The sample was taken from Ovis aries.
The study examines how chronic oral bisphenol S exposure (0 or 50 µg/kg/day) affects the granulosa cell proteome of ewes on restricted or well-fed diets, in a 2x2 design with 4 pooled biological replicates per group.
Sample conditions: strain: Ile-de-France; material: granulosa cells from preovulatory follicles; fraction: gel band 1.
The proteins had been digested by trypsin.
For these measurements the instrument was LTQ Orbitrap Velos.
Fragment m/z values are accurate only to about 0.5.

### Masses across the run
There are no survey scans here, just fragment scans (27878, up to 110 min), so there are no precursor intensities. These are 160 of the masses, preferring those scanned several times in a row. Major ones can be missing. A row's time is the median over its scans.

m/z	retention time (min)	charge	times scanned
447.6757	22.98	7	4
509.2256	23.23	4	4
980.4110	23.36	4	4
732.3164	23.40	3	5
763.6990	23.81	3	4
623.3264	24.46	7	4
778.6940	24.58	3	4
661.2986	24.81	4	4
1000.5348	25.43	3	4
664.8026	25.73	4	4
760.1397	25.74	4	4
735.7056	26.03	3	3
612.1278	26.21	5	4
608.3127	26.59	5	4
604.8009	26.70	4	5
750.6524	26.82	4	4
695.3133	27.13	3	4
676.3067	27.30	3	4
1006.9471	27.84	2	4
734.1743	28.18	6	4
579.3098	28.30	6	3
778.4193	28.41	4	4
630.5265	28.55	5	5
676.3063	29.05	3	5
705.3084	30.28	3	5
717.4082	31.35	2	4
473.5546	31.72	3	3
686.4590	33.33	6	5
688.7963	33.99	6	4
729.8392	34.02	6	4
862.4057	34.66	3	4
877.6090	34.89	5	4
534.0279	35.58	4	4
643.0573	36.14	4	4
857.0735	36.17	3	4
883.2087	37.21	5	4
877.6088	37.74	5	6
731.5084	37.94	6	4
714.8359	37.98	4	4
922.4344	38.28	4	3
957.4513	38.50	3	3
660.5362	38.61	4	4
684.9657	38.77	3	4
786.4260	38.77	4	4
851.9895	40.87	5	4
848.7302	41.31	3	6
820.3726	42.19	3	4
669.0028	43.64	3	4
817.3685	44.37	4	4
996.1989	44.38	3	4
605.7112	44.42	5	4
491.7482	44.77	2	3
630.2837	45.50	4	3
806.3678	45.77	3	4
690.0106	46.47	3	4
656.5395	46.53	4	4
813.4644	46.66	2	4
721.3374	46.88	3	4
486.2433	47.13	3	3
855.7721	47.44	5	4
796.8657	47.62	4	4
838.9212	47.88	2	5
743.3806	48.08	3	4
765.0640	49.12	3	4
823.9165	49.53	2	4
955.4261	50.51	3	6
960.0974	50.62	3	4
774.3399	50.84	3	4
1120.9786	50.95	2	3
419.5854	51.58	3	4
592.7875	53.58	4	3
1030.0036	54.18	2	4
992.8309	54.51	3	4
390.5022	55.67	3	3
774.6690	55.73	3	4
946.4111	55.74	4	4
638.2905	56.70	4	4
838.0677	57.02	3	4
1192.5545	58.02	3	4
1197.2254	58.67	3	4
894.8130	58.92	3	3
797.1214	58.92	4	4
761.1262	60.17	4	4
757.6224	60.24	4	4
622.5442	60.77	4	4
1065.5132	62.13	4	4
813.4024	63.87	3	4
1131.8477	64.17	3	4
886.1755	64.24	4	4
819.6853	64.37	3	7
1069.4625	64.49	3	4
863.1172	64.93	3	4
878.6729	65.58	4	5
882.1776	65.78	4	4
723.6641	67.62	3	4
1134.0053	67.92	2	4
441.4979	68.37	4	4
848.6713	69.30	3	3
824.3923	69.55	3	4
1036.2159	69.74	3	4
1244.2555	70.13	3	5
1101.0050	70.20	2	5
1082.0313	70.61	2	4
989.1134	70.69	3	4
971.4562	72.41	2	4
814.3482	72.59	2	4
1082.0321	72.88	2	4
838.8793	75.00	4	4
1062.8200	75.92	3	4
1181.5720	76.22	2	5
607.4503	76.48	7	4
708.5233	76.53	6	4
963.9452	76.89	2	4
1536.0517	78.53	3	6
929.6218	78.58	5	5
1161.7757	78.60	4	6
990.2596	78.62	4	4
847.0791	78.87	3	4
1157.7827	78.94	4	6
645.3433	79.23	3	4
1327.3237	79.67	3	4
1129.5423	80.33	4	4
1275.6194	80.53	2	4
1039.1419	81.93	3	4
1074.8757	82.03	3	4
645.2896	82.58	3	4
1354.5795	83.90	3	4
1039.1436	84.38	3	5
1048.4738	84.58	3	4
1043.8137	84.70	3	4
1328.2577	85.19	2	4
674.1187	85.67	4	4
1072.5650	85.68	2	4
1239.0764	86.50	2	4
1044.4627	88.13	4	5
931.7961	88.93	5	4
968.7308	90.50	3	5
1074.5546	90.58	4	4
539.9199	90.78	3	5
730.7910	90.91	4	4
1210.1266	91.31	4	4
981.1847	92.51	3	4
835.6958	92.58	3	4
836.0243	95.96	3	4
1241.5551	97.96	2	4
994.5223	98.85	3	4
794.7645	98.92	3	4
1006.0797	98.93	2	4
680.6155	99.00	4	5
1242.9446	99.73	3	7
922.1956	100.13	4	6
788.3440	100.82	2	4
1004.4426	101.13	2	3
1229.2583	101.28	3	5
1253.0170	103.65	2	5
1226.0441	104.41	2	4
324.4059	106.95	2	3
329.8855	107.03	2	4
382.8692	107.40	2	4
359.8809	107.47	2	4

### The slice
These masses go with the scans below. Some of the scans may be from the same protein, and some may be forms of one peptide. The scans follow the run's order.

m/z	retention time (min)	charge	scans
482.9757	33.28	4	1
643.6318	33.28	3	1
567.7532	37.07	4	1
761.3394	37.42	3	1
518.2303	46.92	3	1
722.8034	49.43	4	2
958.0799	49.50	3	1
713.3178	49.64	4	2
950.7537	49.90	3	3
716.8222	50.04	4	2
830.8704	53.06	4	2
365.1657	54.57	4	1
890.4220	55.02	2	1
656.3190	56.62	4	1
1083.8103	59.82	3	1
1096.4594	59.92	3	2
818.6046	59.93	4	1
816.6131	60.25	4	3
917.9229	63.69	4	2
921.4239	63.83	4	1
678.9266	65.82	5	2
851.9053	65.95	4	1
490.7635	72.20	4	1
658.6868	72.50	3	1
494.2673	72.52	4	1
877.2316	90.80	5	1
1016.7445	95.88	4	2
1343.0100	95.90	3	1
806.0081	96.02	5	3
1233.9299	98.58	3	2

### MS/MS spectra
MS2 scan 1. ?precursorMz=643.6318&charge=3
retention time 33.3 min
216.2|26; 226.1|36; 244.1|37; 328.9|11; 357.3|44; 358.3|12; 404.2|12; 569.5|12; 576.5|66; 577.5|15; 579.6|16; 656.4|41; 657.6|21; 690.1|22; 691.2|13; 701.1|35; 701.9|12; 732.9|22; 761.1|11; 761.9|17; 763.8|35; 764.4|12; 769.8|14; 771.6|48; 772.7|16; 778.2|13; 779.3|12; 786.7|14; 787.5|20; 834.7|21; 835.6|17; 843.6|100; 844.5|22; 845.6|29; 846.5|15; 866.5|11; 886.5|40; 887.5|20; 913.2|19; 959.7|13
Labelled peaks:
843.6 y14^2 or b14^2
576.5 y10^2
771.6 y7
357.3 y3
656.4 y6
886.5 y8
244.1 b2
763.8 y13^2
216.2 a2
690.1 y12^2
657.6 y6 13C
772.7 y7 13C
569.5 y5
358.3 y3 13C
404.2 b3
328.9 y6^2
Likeliest peptide: NEC(+57.02)FLNHKDDSPDLPK (almost certain)

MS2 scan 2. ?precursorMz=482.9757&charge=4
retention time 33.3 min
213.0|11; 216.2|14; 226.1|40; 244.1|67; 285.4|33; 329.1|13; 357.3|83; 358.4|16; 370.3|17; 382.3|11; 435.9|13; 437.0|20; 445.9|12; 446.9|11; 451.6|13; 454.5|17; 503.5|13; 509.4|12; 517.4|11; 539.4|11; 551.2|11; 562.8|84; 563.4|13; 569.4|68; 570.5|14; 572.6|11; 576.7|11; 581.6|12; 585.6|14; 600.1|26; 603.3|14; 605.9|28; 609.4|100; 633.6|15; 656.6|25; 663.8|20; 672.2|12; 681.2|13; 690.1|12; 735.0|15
The same neutral mass as scan 1, in a different charge state and at about the same time. Shared peaks include that scan's y3, y5, y6, y10^2 and y12^2.
Labelled peaks:
562.8 y14^3 or b14^3
357.3 y3
569.4 y5
244.1 y2 or b2
226.1 y2-18 or b2-18
285.4 y5^2
605.9 y15^3
656.6 y6
358.4 y3 13C
633.6 y11^2
216.2 a2
570.5 y5 13C
690.1 y12^2
551.2 b4
576.7 y10^2
Likeliest peptide: NEC(+57.02)FLNHKDDSPDLPK (almost certain)

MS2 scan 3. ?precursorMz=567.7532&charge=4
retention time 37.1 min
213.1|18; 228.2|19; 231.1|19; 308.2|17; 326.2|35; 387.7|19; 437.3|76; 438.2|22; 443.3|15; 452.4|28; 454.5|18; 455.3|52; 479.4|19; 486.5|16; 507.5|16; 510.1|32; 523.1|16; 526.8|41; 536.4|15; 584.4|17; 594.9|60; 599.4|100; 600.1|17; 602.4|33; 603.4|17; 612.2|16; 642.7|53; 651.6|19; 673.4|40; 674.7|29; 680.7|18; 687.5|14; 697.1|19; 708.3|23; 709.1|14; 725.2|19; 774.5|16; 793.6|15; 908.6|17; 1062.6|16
Labelled peaks:
599.4 y16^3
594.9 y11^2
642.7 y17^3
455.3 b4-18
526.8 y14^3
673.4 b6-18
326.2 b3-18
602.4 b5-18
510.1 y9^2
674.7 y12^2 or b12-18^2
387.7 y7^2
725.2 y13^2
479.4 y4
603.4 b5-18 13C
774.5 y7
1062.6 b9-18
536.4 y10-18^2
687.5 y6
Likeliest peptide: ELTEFAKTC(+57.02)VADESHAGC(+57.02)DK (almost certain)

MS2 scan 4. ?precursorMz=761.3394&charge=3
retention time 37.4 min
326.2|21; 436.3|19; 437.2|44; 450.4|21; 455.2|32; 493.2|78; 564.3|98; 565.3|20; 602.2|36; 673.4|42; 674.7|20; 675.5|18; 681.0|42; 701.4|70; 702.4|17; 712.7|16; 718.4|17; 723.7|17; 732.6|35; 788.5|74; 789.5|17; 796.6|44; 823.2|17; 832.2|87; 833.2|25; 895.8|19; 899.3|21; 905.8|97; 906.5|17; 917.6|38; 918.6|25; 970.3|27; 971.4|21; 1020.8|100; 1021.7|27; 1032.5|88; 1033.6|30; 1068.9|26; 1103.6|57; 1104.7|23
Compared with scan 3, the neutral mass is about 14.01 Da heavier. Shifted by that mass, divided by the ion's charge: scan 3's y4 to 493.2, y6 to 701.4, y7 to 788.5, y11^2 to 602.2, y13^2 to 732.6.
Labelled peaks:
1020.8 y18^2
564.3 y5
905.8 y16^2
1032.5 y9
832.2 y15^2
493.2 y4
788.5 y7
701.4 y6
1103.6 y10
796.6 y14^2
681.0 y18^3
917.6 y8
602.2 y11^2
732.6 y13^2
455.2 y12^3
1033.6 y9 13C
970.3 y17^2
918.6 y8 13C
1104.7 y10 13C
326.2 b3-18
565.3 y5 13C
674.7 b12-18^2 or b18^3
895.8 b16^2
436.3 y3
718.4 y19^3
789.5 y7 13C
702.4 y6 13C
Likeliest peptide: ELTEFAKTC(+57.02)VADESHAGC(+71.04)DK (more likely than not)

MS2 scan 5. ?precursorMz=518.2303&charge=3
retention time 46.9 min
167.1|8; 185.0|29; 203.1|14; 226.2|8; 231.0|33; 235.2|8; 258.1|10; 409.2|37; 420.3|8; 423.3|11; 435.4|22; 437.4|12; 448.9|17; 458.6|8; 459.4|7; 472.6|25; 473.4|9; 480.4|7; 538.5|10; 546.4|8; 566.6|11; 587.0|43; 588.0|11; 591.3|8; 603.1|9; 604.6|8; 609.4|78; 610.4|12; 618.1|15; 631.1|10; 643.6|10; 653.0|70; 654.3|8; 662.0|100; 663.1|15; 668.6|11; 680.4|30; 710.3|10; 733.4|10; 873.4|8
Labelled peaks:
662.0 y11^2
609.4 y5
653.0 y11-18^2
409.2 y3
231.0 b2
680.4 y6
472.6 b8^2
203.1 a2
610.4 y5 13C
437.4 b7^2
710.3 b6 or y12-18^2
591.3 y5-18
873.4 b7
Likeliest peptide: DDPHAC(+71.04)YATVFDK (less likely); EDPHAC(+57.02)YATVFDK (less likely)
Another sequence also explains some of the peaks.

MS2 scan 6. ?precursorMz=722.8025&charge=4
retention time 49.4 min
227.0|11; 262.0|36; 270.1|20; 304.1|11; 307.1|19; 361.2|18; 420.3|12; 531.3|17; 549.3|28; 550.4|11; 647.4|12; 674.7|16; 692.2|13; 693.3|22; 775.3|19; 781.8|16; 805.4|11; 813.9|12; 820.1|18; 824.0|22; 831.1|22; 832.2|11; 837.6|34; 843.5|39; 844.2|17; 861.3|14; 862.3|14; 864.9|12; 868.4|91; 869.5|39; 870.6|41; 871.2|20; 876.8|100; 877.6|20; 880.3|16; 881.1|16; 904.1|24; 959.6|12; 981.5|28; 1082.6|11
Labelled peaks:
876.8 y23^3
868.4 y7
869.5 y7 13C
843.5 y22^3
262.0 b2
549.3 y4
981.5 y8
904.1 b16^2
824.0 b22^3
307.1 y2
361.2 b3
531.3 y4-18
959.6 y16^2
420.3 y3
550.4 y4 13C
1082.6 y9
Likeliest peptide: TC(+57.02)VADESHAGC(+57.02)DKSLHTLFGDELC(+57.02)K plus a calcium ion in place of two protons (+37.947 Da), site not determined (about even)

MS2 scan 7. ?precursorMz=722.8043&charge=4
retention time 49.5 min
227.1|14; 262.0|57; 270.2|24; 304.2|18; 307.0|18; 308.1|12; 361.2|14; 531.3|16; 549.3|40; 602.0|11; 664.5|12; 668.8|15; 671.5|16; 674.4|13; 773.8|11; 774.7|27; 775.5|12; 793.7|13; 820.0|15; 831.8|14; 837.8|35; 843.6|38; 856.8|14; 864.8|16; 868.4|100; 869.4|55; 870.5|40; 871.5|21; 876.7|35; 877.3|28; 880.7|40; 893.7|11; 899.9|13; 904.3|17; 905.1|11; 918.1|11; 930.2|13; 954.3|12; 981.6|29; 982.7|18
Labelled peaks:
868.4 y7
262.0 b2
869.4 y7 13C
549.3 y4
843.6 y22^3
876.7 y23^3
981.6 y8
774.7 y13^2
307.0 y2
982.7 y8 13C
904.3 b16^2
671.5 b12^2
531.3 y4-18
820.0 y21^3
361.2 b3
831.8 y14^2
664.5 y5
954.3 b17^2
Likeliest peptide: TC(+57.02)VADESHAGC(+57.02)DKSLHTLFGDELC(+57.02)K + a calcium ion in place of two protons (+37.947 Da) (site open) (highly likely)

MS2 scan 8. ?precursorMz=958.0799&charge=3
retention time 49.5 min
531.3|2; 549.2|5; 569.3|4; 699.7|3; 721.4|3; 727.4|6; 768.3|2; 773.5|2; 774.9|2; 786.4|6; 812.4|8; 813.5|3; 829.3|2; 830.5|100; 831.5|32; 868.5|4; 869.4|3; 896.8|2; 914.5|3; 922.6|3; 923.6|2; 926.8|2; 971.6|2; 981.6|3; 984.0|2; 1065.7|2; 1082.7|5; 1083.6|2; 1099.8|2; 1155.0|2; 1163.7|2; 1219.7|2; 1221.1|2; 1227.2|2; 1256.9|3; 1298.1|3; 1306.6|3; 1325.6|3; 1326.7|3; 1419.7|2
Labelled peaks:
727.4 b13^2
1082.7 y9
868.5 y7
981.6 y8
1325.6 b12
1326.7 b12 13C
1256.9 y22^2
721.4 y6
922.6 b8
1221.1 y21^2
1163.7 y20^2
531.3 y4-18
1227.2 b22^2
1083.6 y9 13C
1219.7 y10
1419.7 y12
Likeliest peptide: TC(+57.02)VADESHAGC(+57.02)DKSLHTLFGDELC(+57.02)K and a sodium ion in place of a proton (+21.982 Da), position not fixed by the fragments (highly likely)

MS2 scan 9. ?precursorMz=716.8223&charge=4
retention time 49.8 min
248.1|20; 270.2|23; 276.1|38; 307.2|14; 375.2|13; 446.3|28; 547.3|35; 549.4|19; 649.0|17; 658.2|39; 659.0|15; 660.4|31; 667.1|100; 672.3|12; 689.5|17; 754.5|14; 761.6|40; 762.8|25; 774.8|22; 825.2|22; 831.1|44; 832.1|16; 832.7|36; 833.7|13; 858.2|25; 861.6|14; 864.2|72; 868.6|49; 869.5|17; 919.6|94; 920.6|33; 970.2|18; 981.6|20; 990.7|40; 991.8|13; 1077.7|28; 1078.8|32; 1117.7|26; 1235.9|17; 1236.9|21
Labelled peaks:
667.1 y11^2
864.2 y23^3
868.6 y7
831.1 y22^3
276.1 b2
446.3 b4
774.8 y13^2
981.6 y8
248.1 a2
549.4 y4
869.5 y7 13C
307.2 y2
375.2 b3
672.3 b6-18
Likeliest peptide: TC(+71.04)VADESHAGC(+57.02)DKSLHTLFGDELC(+57.02)K (less likely); TC(+57.02)VADESHAGC(+57.02)EKSLHTLFGDELC(+57.02)K (less likely)
Another sequence also explains some of the peaks.

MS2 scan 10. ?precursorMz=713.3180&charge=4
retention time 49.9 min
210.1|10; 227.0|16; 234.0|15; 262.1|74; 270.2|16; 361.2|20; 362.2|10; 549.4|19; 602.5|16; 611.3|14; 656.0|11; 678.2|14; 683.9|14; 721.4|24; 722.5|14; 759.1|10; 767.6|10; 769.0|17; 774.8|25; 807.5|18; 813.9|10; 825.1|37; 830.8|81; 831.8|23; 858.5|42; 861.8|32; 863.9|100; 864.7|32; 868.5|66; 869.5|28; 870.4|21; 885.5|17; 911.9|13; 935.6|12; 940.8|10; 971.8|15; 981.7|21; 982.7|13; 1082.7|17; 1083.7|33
Compared with scan 8, the neutral mass is about 21.97 Da lighter. Shared peaks include that scan's y6, y7, y8 and y9.
Labelled peaks:
863.9 y23^3
830.8 y22^3
262.1 b2
868.5 y7
869.5 y7 13C
774.8 y13^2
721.4 y6
981.7 y8
361.2 b3
549.4 y4
807.5 b15-18^2 or y21^3
1082.7 y9
769.0 y20^3
722.5 y6 13C
982.7 y8 13C
911.9 y15^2
935.6 b17^2
940.8 y16^2
Likeliest peptide: TC(+57.02)VADESHAGC(+57.02)DKSLHTLFGDELC(+57.02)K (almost certain)

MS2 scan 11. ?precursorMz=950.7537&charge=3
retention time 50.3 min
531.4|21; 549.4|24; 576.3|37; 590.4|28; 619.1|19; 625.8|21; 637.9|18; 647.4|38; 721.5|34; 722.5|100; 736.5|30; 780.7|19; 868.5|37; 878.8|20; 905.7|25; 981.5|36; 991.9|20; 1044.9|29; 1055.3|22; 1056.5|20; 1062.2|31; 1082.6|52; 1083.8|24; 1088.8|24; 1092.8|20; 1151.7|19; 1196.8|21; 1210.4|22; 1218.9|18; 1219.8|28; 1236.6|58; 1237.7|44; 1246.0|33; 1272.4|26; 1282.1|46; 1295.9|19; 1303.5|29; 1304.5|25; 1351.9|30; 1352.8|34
The same neutral mass as scan 10, at another charge and at about the same time. The peaks in common include scan 10's y4, y6, y7, y8 and y9.
Labelled peaks:
1082.6 y9
647.4 y5-17
868.5 y7
981.5 y8
1352.8 b24^2
721.5 y6
1246.0 y22^2
1044.9 y18^2
1303.5 b12
590.4 b16^3
1304.5 b12 13C
549.4 y4
1210.4 y21^2
531.4 y4-18
991.9 b18^2
1151.7 b21^2
Likeliest peptide: TC(+57.02)VADESHAGC(+57.02)DKSLHTLFGDELC(+57.02)K (almost certain)

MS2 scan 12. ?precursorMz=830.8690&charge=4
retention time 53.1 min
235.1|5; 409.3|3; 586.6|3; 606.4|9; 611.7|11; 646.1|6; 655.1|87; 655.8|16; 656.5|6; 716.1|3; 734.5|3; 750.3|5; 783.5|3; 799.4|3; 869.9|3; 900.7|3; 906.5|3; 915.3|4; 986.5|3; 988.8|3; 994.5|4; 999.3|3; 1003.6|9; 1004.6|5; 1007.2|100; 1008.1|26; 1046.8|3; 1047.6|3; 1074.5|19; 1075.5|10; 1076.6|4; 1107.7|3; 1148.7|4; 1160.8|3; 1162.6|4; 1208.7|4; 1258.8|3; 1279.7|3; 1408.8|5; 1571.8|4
Labelled peaks:
1007.2 b17^2
655.1 y11^2
1074.5 y9
1075.5 y9 13C
1003.6 y8
606.4 y10^2
1004.6 y8 13C
1148.7 b10
906.5 b8
409.3 y3
986.5 y8-17
734.5 b6
1258.8 y21^2
Likeliest peptide: LAKEYEATLEDC(+57.02)C(+57.02)AKDDPHAC(+57.02)YATVFDK (highly likely)

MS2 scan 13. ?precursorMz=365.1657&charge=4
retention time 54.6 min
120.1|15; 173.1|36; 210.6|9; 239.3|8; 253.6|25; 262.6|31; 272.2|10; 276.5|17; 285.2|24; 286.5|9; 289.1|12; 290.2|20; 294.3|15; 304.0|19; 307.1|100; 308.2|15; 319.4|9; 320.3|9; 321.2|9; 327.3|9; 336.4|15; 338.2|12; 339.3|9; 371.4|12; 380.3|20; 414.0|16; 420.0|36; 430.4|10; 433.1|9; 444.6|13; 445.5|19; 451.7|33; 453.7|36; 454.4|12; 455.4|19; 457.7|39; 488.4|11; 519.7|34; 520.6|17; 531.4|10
Labelled peaks:
307.1 y2
457.7 y11^3
453.7 y7^2
420.0 y3 or y10^3
173.1 a2
519.7 b9^2
380.3 y6^2
120.1 immonium F
338.2 b3
Likeliest peptide: SLHTLFGDELC(+57.02)K plus a calcium ion in place of two protons (+37.947 Da), site not determined (highly likely)

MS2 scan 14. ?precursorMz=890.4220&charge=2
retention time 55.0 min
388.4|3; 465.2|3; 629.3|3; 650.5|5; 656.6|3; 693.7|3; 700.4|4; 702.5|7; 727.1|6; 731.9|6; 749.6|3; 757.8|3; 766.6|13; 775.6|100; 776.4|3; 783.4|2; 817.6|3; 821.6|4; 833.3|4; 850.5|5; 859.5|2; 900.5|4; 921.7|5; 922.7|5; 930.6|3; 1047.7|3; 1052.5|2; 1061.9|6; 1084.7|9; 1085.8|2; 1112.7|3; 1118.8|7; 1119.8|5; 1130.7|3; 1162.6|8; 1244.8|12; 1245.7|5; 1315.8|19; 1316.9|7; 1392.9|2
Labelled peaks:
775.6 y13^2
1315.8 y11
766.6 y13-18^2
1244.8 y10
1084.7 y9
1316.9 y11 13C
727.1 y12^2
921.7 y8
850.5 y7
650.5 y5
1245.7 y10 13C
388.4 y3
465.2 b4
749.6 y6
1130.7 b10
1112.7 b10-18
1085.8 y9 13C
859.5 b7
Likeliest peptide: DDPHAC(+57.02)YATVFDKLK (almost certain)

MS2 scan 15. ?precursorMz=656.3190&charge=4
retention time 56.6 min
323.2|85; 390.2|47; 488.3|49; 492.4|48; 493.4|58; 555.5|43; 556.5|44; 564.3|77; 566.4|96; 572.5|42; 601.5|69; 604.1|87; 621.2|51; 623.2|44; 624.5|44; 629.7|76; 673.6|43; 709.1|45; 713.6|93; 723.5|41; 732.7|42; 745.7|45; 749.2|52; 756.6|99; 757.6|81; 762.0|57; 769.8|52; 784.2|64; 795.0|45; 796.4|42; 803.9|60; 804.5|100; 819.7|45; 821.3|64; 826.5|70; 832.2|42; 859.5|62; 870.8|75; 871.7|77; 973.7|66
Labelled peaks: -
Likeliest peptide: unknown

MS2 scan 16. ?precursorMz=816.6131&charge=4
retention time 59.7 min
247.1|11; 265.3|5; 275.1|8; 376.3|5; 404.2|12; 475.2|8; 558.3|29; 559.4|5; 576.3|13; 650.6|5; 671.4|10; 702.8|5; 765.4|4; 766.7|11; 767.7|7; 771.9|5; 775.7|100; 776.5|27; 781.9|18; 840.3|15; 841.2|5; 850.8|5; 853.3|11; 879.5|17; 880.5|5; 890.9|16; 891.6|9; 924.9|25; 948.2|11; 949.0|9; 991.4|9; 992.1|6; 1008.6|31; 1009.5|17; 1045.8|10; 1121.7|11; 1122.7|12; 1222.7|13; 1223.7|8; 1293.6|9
Labelled peaks:
775.7 y13^2
924.9 y23^3
781.9 b19^3
576.3 b5-18
404.2 b3-18
948.2 y24^3
853.3 y21^3
247.1 b4^2
1045.8 y26^3
991.4 y25^3
275.1 b2-18
475.2 b4-18
771.9 y19^3
265.3 a2
Likeliest peptide: EYEATLEDC(+71.04)C(+57.02)AKDDPHAC(+57.02)YATVFDKLK (less likely)

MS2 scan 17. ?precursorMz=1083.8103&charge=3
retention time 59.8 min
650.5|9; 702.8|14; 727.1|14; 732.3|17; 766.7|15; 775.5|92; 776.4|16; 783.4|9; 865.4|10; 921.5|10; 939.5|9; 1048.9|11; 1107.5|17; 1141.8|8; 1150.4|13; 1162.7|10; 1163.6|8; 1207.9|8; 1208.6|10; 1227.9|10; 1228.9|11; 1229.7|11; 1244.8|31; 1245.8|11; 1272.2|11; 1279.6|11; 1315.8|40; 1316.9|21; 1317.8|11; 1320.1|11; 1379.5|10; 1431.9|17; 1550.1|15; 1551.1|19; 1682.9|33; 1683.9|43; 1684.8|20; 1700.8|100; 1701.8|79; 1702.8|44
Compared with scan 14, this peptide measures about 1469.58 Da heavier. Shared peaks include that scan's y5, y8, y10, y11 and y13^2.
Labelled peaks:
1700.8 b14
775.5 y13^2
1701.8 b14 13C
1315.8 y11
1244.8 y10
1316.9 y11 13C
1431.9 b24^2
1550.1 y13
766.7 y13-18^2
727.1 y12^2 or b12-18^2
1150.4 y19^2
1272.2 y21^2
1245.8 y10 13C
1379.5 y23^2
921.5 y8
650.5 y5
1207.9 y20^2
Likeliest peptide: EYEATLEDC(+57.02)C(+57.02)AKDDPHAC(+57.02)YATVFDKLK (highly likely)

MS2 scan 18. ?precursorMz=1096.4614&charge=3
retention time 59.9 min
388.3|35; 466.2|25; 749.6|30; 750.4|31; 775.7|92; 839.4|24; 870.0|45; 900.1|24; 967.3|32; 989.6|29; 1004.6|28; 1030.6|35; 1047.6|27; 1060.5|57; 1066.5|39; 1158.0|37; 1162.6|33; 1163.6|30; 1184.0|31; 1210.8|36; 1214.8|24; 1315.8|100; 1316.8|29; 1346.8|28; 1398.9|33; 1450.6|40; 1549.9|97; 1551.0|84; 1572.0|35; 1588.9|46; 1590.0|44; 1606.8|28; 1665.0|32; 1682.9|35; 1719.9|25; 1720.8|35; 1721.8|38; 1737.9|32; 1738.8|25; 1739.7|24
Labelled peaks:
1315.8 y11
1549.9 y13
775.7 y13^2
1551.0 y13 13C
870.0 b14^2
1450.6 b24^2
1210.8 b20-18^2
388.3 y3
1665.0 y14
1184.0 b19^2
749.6 y6
1316.8 y11 13C
989.6 b8
Likeliest peptide: EYEATLEDC(+57.02)C(+57.02)AKDDPHAC(+57.02)YATVFDKLK and a potassium ion in place of a proton (+37.956 Da), position not fixed by the fragments (about even)

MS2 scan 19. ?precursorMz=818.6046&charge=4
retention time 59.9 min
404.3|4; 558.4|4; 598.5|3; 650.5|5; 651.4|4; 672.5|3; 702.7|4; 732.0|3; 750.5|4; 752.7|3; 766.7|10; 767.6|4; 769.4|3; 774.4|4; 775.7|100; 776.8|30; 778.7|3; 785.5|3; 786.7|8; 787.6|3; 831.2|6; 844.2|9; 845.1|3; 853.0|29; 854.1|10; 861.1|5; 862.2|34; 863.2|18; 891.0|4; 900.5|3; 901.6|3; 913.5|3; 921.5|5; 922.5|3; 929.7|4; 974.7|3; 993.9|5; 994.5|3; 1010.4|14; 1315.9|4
Labelled peaks:
775.7 y13^2
862.2 b14^2
853.0 b14-18^2
766.7 y13-18^2
844.2 y14^2
650.5 y5
404.3 b3-18
1315.9 y11
Likeliest peptide: EYEATLEDC(+57.02)C(+57.02)AKDDPHAC(+57.02)YATVFDKLK and a sodium ion in place of a proton (+21.982 Da), position not fixed by the fragments (about even)

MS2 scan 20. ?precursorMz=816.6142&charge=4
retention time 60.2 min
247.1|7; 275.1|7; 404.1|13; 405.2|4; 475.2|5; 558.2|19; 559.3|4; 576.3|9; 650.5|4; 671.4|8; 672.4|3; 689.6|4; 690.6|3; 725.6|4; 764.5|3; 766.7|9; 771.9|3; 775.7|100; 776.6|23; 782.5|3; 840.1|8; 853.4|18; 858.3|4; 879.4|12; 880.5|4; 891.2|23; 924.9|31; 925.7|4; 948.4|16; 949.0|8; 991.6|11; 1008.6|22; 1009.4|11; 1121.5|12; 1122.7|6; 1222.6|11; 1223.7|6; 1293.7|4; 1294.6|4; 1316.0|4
Labelled peaks: -
Likeliest peptide: unidentified

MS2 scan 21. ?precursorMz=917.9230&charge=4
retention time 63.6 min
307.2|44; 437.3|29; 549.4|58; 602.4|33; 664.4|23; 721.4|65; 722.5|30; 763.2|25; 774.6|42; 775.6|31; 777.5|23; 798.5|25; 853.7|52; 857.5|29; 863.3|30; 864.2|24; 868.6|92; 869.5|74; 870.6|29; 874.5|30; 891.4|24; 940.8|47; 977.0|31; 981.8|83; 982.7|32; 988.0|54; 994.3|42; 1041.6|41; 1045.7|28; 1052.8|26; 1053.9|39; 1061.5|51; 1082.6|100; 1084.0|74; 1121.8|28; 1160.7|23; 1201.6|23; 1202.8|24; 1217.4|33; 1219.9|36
Relative to scan 10, this peptide measures about 818.42 Da heavier. Shared peaks include that scan's y4, y6, y7, y8, y9, y13^2 and y16^2.
Labelled peaks:
1082.6 y9
868.6 y7
981.8 y8
1084.0 b29^3
721.4 y6
549.4 y4
1061.5 b19^2
940.8 y16^2
307.2 y2
774.6 y13^2
602.4 b5-18
982.7 y8 13C
863.3 b23^3
722.5 y6 13C
1121.8 b30^3
664.4 y5
Likeliest peptide: ELTEFAKTC(+57.02)VADESHAGC(+57.02)DKSLHTLFGDELC(+57.02)K (highly likely)

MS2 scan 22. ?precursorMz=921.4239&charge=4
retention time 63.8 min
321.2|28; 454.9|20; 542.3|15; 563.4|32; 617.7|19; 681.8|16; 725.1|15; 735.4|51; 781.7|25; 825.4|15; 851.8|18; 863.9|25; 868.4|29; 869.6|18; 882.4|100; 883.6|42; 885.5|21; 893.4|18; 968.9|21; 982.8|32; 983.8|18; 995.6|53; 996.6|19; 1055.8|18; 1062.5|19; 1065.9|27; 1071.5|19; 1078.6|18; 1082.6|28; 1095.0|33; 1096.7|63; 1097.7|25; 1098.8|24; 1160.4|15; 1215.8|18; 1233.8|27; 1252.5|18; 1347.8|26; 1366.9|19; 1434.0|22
Labelled peaks:
882.4 y7
1096.7 y9
995.6 y8
735.4 y6
883.6 y7 13C
1095.0 y19^2
563.4 y4
982.8 y17^2
321.2 y2
1233.8 y10
1347.8 b12-18
1097.7 y9 13C
781.7 y13^2
1434.0 y12
617.7 y10^2
1062.5 b9-18
996.6 y8 13C
1252.5 y22^2
1078.6 y9-18
1215.8 y10-18
Likeliest peptide: ELTEFAKTC(+57.02)VADESHAGC(+57.02)DKSLHTLFGDELC(+71.04)K (about even)

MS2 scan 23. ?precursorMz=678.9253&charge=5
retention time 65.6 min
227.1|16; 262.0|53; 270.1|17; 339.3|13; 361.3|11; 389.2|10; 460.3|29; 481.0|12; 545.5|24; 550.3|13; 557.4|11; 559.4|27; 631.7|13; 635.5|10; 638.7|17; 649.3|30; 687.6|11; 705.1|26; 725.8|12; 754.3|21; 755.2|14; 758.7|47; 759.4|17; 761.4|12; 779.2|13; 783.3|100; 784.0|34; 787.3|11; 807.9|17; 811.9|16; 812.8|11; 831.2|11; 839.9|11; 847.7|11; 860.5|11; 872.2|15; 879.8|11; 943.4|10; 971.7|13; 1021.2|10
Labelled peaks:
262.0 b2
460.3 y4
559.4 y5
545.5 y9^2
761.4 y13^2
481.0 y8^2
847.7 y7
361.3 b3
687.6 y6
389.2 y3
Likeliest peptide: TC(+57.02)VADESHAGC(+57.02)DKSLHTLFGDELC(+57.02)KVATLR (almost certain)

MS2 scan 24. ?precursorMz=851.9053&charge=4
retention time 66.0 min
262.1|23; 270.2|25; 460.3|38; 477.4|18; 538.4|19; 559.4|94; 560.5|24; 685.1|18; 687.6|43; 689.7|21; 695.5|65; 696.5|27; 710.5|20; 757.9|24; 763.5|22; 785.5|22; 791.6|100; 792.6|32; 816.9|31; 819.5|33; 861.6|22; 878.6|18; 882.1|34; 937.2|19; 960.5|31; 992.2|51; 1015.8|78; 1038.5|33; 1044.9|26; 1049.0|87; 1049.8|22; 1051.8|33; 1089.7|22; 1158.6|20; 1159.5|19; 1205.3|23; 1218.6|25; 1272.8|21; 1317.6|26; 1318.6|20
Labelled peaks:
559.4 y5
1015.8 y27^3
992.2 y26^3
687.6 y6
460.3 y4
960.5 y8
1317.6 b12
1044.9 y18^2
270.2 y2-18
560.5 y5 13C
262.1 b2
1089.7 y9
1158.6 b21^2
1318.6 b12 13C
937.2 y16^2
Likeliest peptide: TC(+57.02)VADESHAGC(+71.04)DKSLHTLFGDELC(+57.02)KVATLR (less likely)

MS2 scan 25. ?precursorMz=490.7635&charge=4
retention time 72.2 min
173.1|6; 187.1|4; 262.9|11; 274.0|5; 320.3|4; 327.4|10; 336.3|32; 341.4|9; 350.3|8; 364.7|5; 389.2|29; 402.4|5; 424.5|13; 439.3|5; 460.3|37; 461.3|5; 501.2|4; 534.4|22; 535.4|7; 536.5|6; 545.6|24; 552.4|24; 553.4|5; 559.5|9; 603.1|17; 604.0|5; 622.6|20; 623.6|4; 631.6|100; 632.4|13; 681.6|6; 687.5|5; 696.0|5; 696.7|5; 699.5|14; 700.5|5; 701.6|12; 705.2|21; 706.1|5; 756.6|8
Compared with scan 23, the neutral mass is about 1430.57 Da lighter. Recurring here: that scan's y3, y4, y5, y6 and y9^2.
Labelled peaks:
631.6 y11^2
460.3 y4
389.2 y3
545.6 y9^2
552.4 b5
534.4 b5-18
705.2 y12^2
622.6 y11-18^2
603.1 y10^2
699.5 b6
424.5 y7^2
701.6 b12^2
559.5 y5
756.6 b7
350.3 b6^2
535.4 b5-18 13C
173.1 a2
439.3 b4
687.5 y6
461.3 y4 13C
553.4 b5 13C
700.5 b6 13C
696.0 y12-18^2
320.3 b3-18
Likeliest peptide: SLHTLFGDELC(+57.02)KVATLR (almost certain)

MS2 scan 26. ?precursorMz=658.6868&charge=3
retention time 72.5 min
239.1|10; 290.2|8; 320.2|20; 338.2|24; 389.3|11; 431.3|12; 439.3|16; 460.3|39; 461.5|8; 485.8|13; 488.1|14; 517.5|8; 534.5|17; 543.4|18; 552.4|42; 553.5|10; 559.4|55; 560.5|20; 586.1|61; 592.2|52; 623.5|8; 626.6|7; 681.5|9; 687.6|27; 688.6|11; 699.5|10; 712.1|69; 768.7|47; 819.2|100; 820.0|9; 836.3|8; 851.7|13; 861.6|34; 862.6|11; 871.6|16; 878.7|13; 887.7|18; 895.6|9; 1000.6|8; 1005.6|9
Relative to scan 25, the neutral mass is about 14.01 Da heavier. Shared peaks include scan 25's b4, b6, y3, y4, y5 and y6. Moved by the same mass, divided by the ion's charge: scan 25's y7^2 to 431.3, y12^2 to 712.1.
Labelled peaks:
819.2 y14^2
712.1 y12^2
559.4 y5
592.2 y15^3
768.7 y13^2
552.4 b5 or y9^2
460.3 y4
861.6 y7
687.6 y6
338.2 b3
560.5 y5 13C
320.2 b3-18
887.7 y15^2
543.4 y9-18^2
534.5 b5-18
439.3 b4
871.6 b8
488.1 y8^2
878.7 y15-18^2
431.3 y7^2
389.3 y3
688.6 y6 13C
862.6 y7 13C
699.5 b6
681.5 b6-18
461.5 y4 13C
1000.6 b9
Likeliest peptide: SLHTLFGDELC(+71.04)KVATLR (highly likely)

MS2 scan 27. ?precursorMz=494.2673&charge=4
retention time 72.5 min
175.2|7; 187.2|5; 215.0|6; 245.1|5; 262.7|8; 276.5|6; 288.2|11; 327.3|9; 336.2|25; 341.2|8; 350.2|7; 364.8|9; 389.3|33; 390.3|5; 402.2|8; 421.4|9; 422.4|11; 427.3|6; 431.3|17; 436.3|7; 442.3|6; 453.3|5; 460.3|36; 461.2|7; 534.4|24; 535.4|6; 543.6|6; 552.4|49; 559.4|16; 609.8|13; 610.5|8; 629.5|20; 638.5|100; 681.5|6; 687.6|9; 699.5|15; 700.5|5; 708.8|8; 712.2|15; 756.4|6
Same neutral mass as scan 26, at another charge and at about the same time. Recurring here: scan 26's b6, y3, y4, y5, y6, y7^2 and y12^2.
Labelled peaks:
638.5 y11^2
552.4 b5 or y9^2
460.3 y4
389.3 y3
534.4 b5-18
431.3 y7^2
559.4 y5
712.2 y12^2
699.5 b6
609.8 y10^2
288.2 y2
687.6 y6
708.8 b12^2
436.3 b8^2
175.2 y1
461.2 y4 13C
756.4 b7
535.4 b5-18 13C
442.3 y4-18
427.3 b8-18^2
681.5 b6-18
390.3 y3 13C
700.5 b6 13C
Likeliest peptide: SLHTLFGDELC(+71.04)KVATLR (highly likely)

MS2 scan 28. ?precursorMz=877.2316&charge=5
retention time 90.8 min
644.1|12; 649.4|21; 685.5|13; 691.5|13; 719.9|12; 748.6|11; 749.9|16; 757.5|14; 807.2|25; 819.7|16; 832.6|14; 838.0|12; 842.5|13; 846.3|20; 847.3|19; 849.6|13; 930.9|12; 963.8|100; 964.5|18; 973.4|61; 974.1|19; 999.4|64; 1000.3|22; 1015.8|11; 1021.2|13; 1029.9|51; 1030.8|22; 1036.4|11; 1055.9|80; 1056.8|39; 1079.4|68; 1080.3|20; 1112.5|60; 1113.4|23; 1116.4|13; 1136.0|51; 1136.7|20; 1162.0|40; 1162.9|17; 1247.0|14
Labelled peaks:
1079.4 b19^2
973.4 b17^2
1112.5 y18^2
1136.0 b20^2
1029.9 b18^2
1162.0 y19^2
807.2 b14^2
749.9 b13^2
1247.0 y21^2
685.5 b12^2
719.9 b19^3
Likeliest peptide: SEIAHRFNDLGEENFQGLVLIAFSQYLQQC(+57.02)PFDEHVK picked at isotope +3 (less likely); SEIAHRFNDLGEEN(+0.98)FQGLVLIAFSQYLQQC(+57.02)PFDEHVK picked at isotope +2 (less likely); SEIAHRFNDLGEENFQGLVLIAFSQ(+0.98)YLQQC(+57.02)PFDEHVK picked at isotope +2 (less likely); SEIAHRFNDLGEENFQGLVLIAFSQYLQQ(+0.98)C(+57.02)PFDEHVK picked at isotope +2 (less likely)
The 1 Da shift has two readings: isotope or deamidation.

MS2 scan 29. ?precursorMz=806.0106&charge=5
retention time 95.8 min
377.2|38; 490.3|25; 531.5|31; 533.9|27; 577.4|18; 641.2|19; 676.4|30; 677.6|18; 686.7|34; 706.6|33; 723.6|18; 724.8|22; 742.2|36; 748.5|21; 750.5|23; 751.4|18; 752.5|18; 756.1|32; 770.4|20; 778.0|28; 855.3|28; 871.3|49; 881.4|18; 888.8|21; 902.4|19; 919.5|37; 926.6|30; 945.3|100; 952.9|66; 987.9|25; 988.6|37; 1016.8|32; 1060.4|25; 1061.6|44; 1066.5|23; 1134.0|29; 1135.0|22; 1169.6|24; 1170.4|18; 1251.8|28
Labelled peaks:
945.3 y24^3 or b17-18^2
871.3 y14^2
377.2 b3
919.5 b8
686.7 y11^2
1016.8 y16^2
676.4 b6
1134.0 y18^2
1251.8 b11
855.3 y21^3
533.9 b9^2
987.9 y25^3
490.3 b4
1060.4 y17^2
1169.6 y19^2
1066.5 b9
750.5 y12^2 or y18-18^3
902.4 b8-17
723.6 y6
Likeliest peptide: FNDLGEENFQGLVLIAFSQYLQQC(+57.02)PFDEHVKLVK (almost certain)

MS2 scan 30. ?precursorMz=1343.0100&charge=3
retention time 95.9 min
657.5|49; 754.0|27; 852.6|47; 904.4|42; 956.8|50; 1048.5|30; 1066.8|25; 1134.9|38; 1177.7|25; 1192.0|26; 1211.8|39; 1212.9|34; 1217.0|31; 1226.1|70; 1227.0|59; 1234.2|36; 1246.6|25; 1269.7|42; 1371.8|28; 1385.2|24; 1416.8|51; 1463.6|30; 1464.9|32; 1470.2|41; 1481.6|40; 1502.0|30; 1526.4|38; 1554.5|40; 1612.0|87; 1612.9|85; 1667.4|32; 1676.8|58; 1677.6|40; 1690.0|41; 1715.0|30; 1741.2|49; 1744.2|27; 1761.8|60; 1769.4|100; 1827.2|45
Labelled peaks:
1226.1 y20^2
1416.8 y24^2
1741.2 y14
852.6 y7
1690.0 b15
1554.5 y26^2
1211.8 y10
1134.9 b20-18^2
1212.9 y10 13C
1048.5 b9-18
1463.6 b13
1371.8 y11
1177.7 b10-17
1066.8 b9
Likeliest peptide: FNDLGEENFQGLVLIAFSQYLQQC(+57.02)PFDEHVKLVK picked at isotope +1 (about even); FNDLGEENFQ(+0.98)GLVLIAFSQYLQQC(+57.02)PFDEHVKLVK (less likely); FNDLGEENFQGLVLIAFSQYLQ(+0.98)QC(+57.02)PFDEHVKLVK (less likely); FNDLGEENFQGLVLIAFSQYLQQ(+0.98)C(+57.02)PFDEHVKLVK (less likely)

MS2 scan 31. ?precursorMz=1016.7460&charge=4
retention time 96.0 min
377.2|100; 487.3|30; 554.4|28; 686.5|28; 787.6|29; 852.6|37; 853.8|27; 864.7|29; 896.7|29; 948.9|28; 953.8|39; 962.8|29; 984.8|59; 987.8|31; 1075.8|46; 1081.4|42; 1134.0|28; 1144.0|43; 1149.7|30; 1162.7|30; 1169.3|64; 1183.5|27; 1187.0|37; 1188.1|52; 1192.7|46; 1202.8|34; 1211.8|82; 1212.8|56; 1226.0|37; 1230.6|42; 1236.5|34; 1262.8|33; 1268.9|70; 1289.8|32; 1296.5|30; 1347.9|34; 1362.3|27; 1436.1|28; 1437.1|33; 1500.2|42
Labelled peaks:
377.2 b3
1211.8 y10
1169.3 y19^2
1212.8 y10 13C
1192.7 y30^3
1081.4 b19^2
852.6 y7
1226.0 y20^2
1289.8 b11
987.8 y25^3
487.3 y4
1162.7 b20^2
864.7 b15^2
1134.0 y18^2
686.5 y11^2
Likeliest peptide: FNDLGEENFQGLVLIAFSQYLQQC(+57.02)PFDEHVKLVK with a potassium ion in place of a proton (+37.956 Da) (unlocalised) (about even)

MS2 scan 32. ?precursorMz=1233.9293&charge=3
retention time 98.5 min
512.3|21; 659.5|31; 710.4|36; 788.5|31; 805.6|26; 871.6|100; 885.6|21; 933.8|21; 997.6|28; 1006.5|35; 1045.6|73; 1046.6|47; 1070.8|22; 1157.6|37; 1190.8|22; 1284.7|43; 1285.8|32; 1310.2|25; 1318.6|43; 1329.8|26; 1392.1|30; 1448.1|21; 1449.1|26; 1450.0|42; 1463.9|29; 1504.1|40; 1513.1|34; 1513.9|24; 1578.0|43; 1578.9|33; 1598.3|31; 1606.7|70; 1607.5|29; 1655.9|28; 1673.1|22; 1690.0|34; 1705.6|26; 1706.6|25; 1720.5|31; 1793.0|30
Labelled peaks: -
Likeliest peptide: no confident match

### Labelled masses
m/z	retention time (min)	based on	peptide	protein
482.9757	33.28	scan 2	NEC(+57.02)FLNHKDDSPDLPK	ALB
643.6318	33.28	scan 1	NEC(+57.02)FLNHKDDSPDLPK	ALB
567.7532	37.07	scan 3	ELTEFAKTC(+57.02)VADESHAGC(+57.02)DK	ALB
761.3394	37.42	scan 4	ELTEFAKTC(+57.02)VADESHAGC(+71.04)DK (uncertain)	ALB, if the peptide is right
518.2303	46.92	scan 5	DDPHAC(+71.04)YATVFDK (only a guess)	a variant or close relative of ALB, if the peptide is right
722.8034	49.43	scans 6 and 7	TC(+57.02)VADESHAGC(+57.02)DKSLHTLFGDELC(+57.02)K, carrying a calcium ion in place of two protons (+37.947 Da) at an undetermined site	ALB
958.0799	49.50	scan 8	TC(+57.02)VADESHAGC(+57.02)DKSLHTLFGDELC(+57.02)K with a sodium ion in place of a proton (+21.982 Da) (unlocalised)	ALB
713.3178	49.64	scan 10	TC(+57.02)VADESHAGC(+57.02)DKSLHTLFGDELC(+57.02)K	ALB
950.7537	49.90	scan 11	TC(+57.02)VADESHAGC(+57.02)DKSLHTLFGDELC(+57.02)K	ALB
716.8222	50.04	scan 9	TC(+71.04)VADESHAGC(+57.02)DKSLHTLFGDELC(+57.02)K (only a guess)	ALB, if the peptide is right
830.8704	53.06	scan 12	LAKEYEATLEDC(+57.02)C(+57.02)AKDDPHAC(+57.02)YATVFDK	a variant or close relative of ALB
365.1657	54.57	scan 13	SLHTLFGDELC(+57.02)K + a calcium ion in place of two protons (+37.947 Da) (site open)	ALB
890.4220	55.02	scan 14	DDPHAC(+57.02)YATVFDKLK	a variant or close relative of ALB
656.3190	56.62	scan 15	unassigned	-
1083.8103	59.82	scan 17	EYEATLEDC(+57.02)C(+57.02)AKDDPHAC(+57.02)YATVFDKLK	a variant or close relative of ALB
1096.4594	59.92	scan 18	EYEATLEDC(+57.02)C(+57.02)AKDDPHAC(+57.02)YATVFDKLK + a potassium ion in place of a proton (+37.956 Da) (site open) (only a guess)	a variant or close relative of ALB, if the peptide is right
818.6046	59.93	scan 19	EYEATLEDC(+57.02)C(+57.02)AKDDPHAC(+57.02)YATVFDKLK, carrying a sodium ion in place of a proton (+21.982 Da) at an undetermined site (only a guess)	a variant or close relative of ALB, if the peptide is right
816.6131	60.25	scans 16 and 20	EYEATLEDC(+71.04)C(+57.02)AKDDPHAC(+57.02)YATVFDKLK (only a guess)	a variant or close relative of ALB, if the peptide is right
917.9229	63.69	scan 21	ELTEFAKTC(+57.02)VADESHAGC(+57.02)DKSLHTLFGDELC(+57.02)K	ALB
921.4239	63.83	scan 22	ELTEFAKTC(+57.02)VADESHAGC(+57.02)DKSLHTLFGDELC(+71.04)K (only a guess)	ALB, if the peptide is right
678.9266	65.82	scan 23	TC(+57.02)VADESHAGC(+57.02)DKSLHTLFGDELC(+57.02)KVATLR	ALB
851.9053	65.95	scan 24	TC(+57.02)VADESHAGC(+71.04)DKSLHTLFGDELC(+57.02)KVATLR (only a guess)	ALB, if the peptide is right
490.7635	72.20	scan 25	SLHTLFGDELC(+57.02)KVATLR	ALB
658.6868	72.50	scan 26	SLHTLFGDELC(+71.04)KVATLR	ALB
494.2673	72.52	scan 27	SLHTLFGDELC(+71.04)KVATLR	ALB
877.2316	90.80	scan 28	SEIAHRFNDLGEENFQGLVLIAFSQYLQQC(+57.02)PFDEHVK picked at isotope +3 (only a guess)	ALB, if the peptide is right
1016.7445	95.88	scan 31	FNDLGEENFQGLVLIAFSQYLQQC(+57.02)PFDEHVKLVK and a potassium ion in place of a proton (+37.956 Da), position not fixed by the fragments (only a guess)	ALB, if the peptide is right
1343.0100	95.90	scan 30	FNDLGEENFQGLVLIAFSQYLQQC(+57.02)PFDEHVKLVK picked at isotope +1 (only a guess)	ALB, if the peptide is right
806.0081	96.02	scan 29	FNDLGEENFQGLVLIAFSQYLQQC(+57.02)PFDEHVKLVK	ALB
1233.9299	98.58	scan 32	unassigned	-

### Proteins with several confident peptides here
- Scans 1, 2, 3, 7, 8, 10, 11, 12, 13, 14, 17, 21, 23, 25, 26, 27 and 29: 11 peptides of Albumin (ALB, P14639) or of its close relatives. Scans 4, 5, 6, 9, 16, 18, 19, 22, 24, 28, 30 and 31 may belong here too.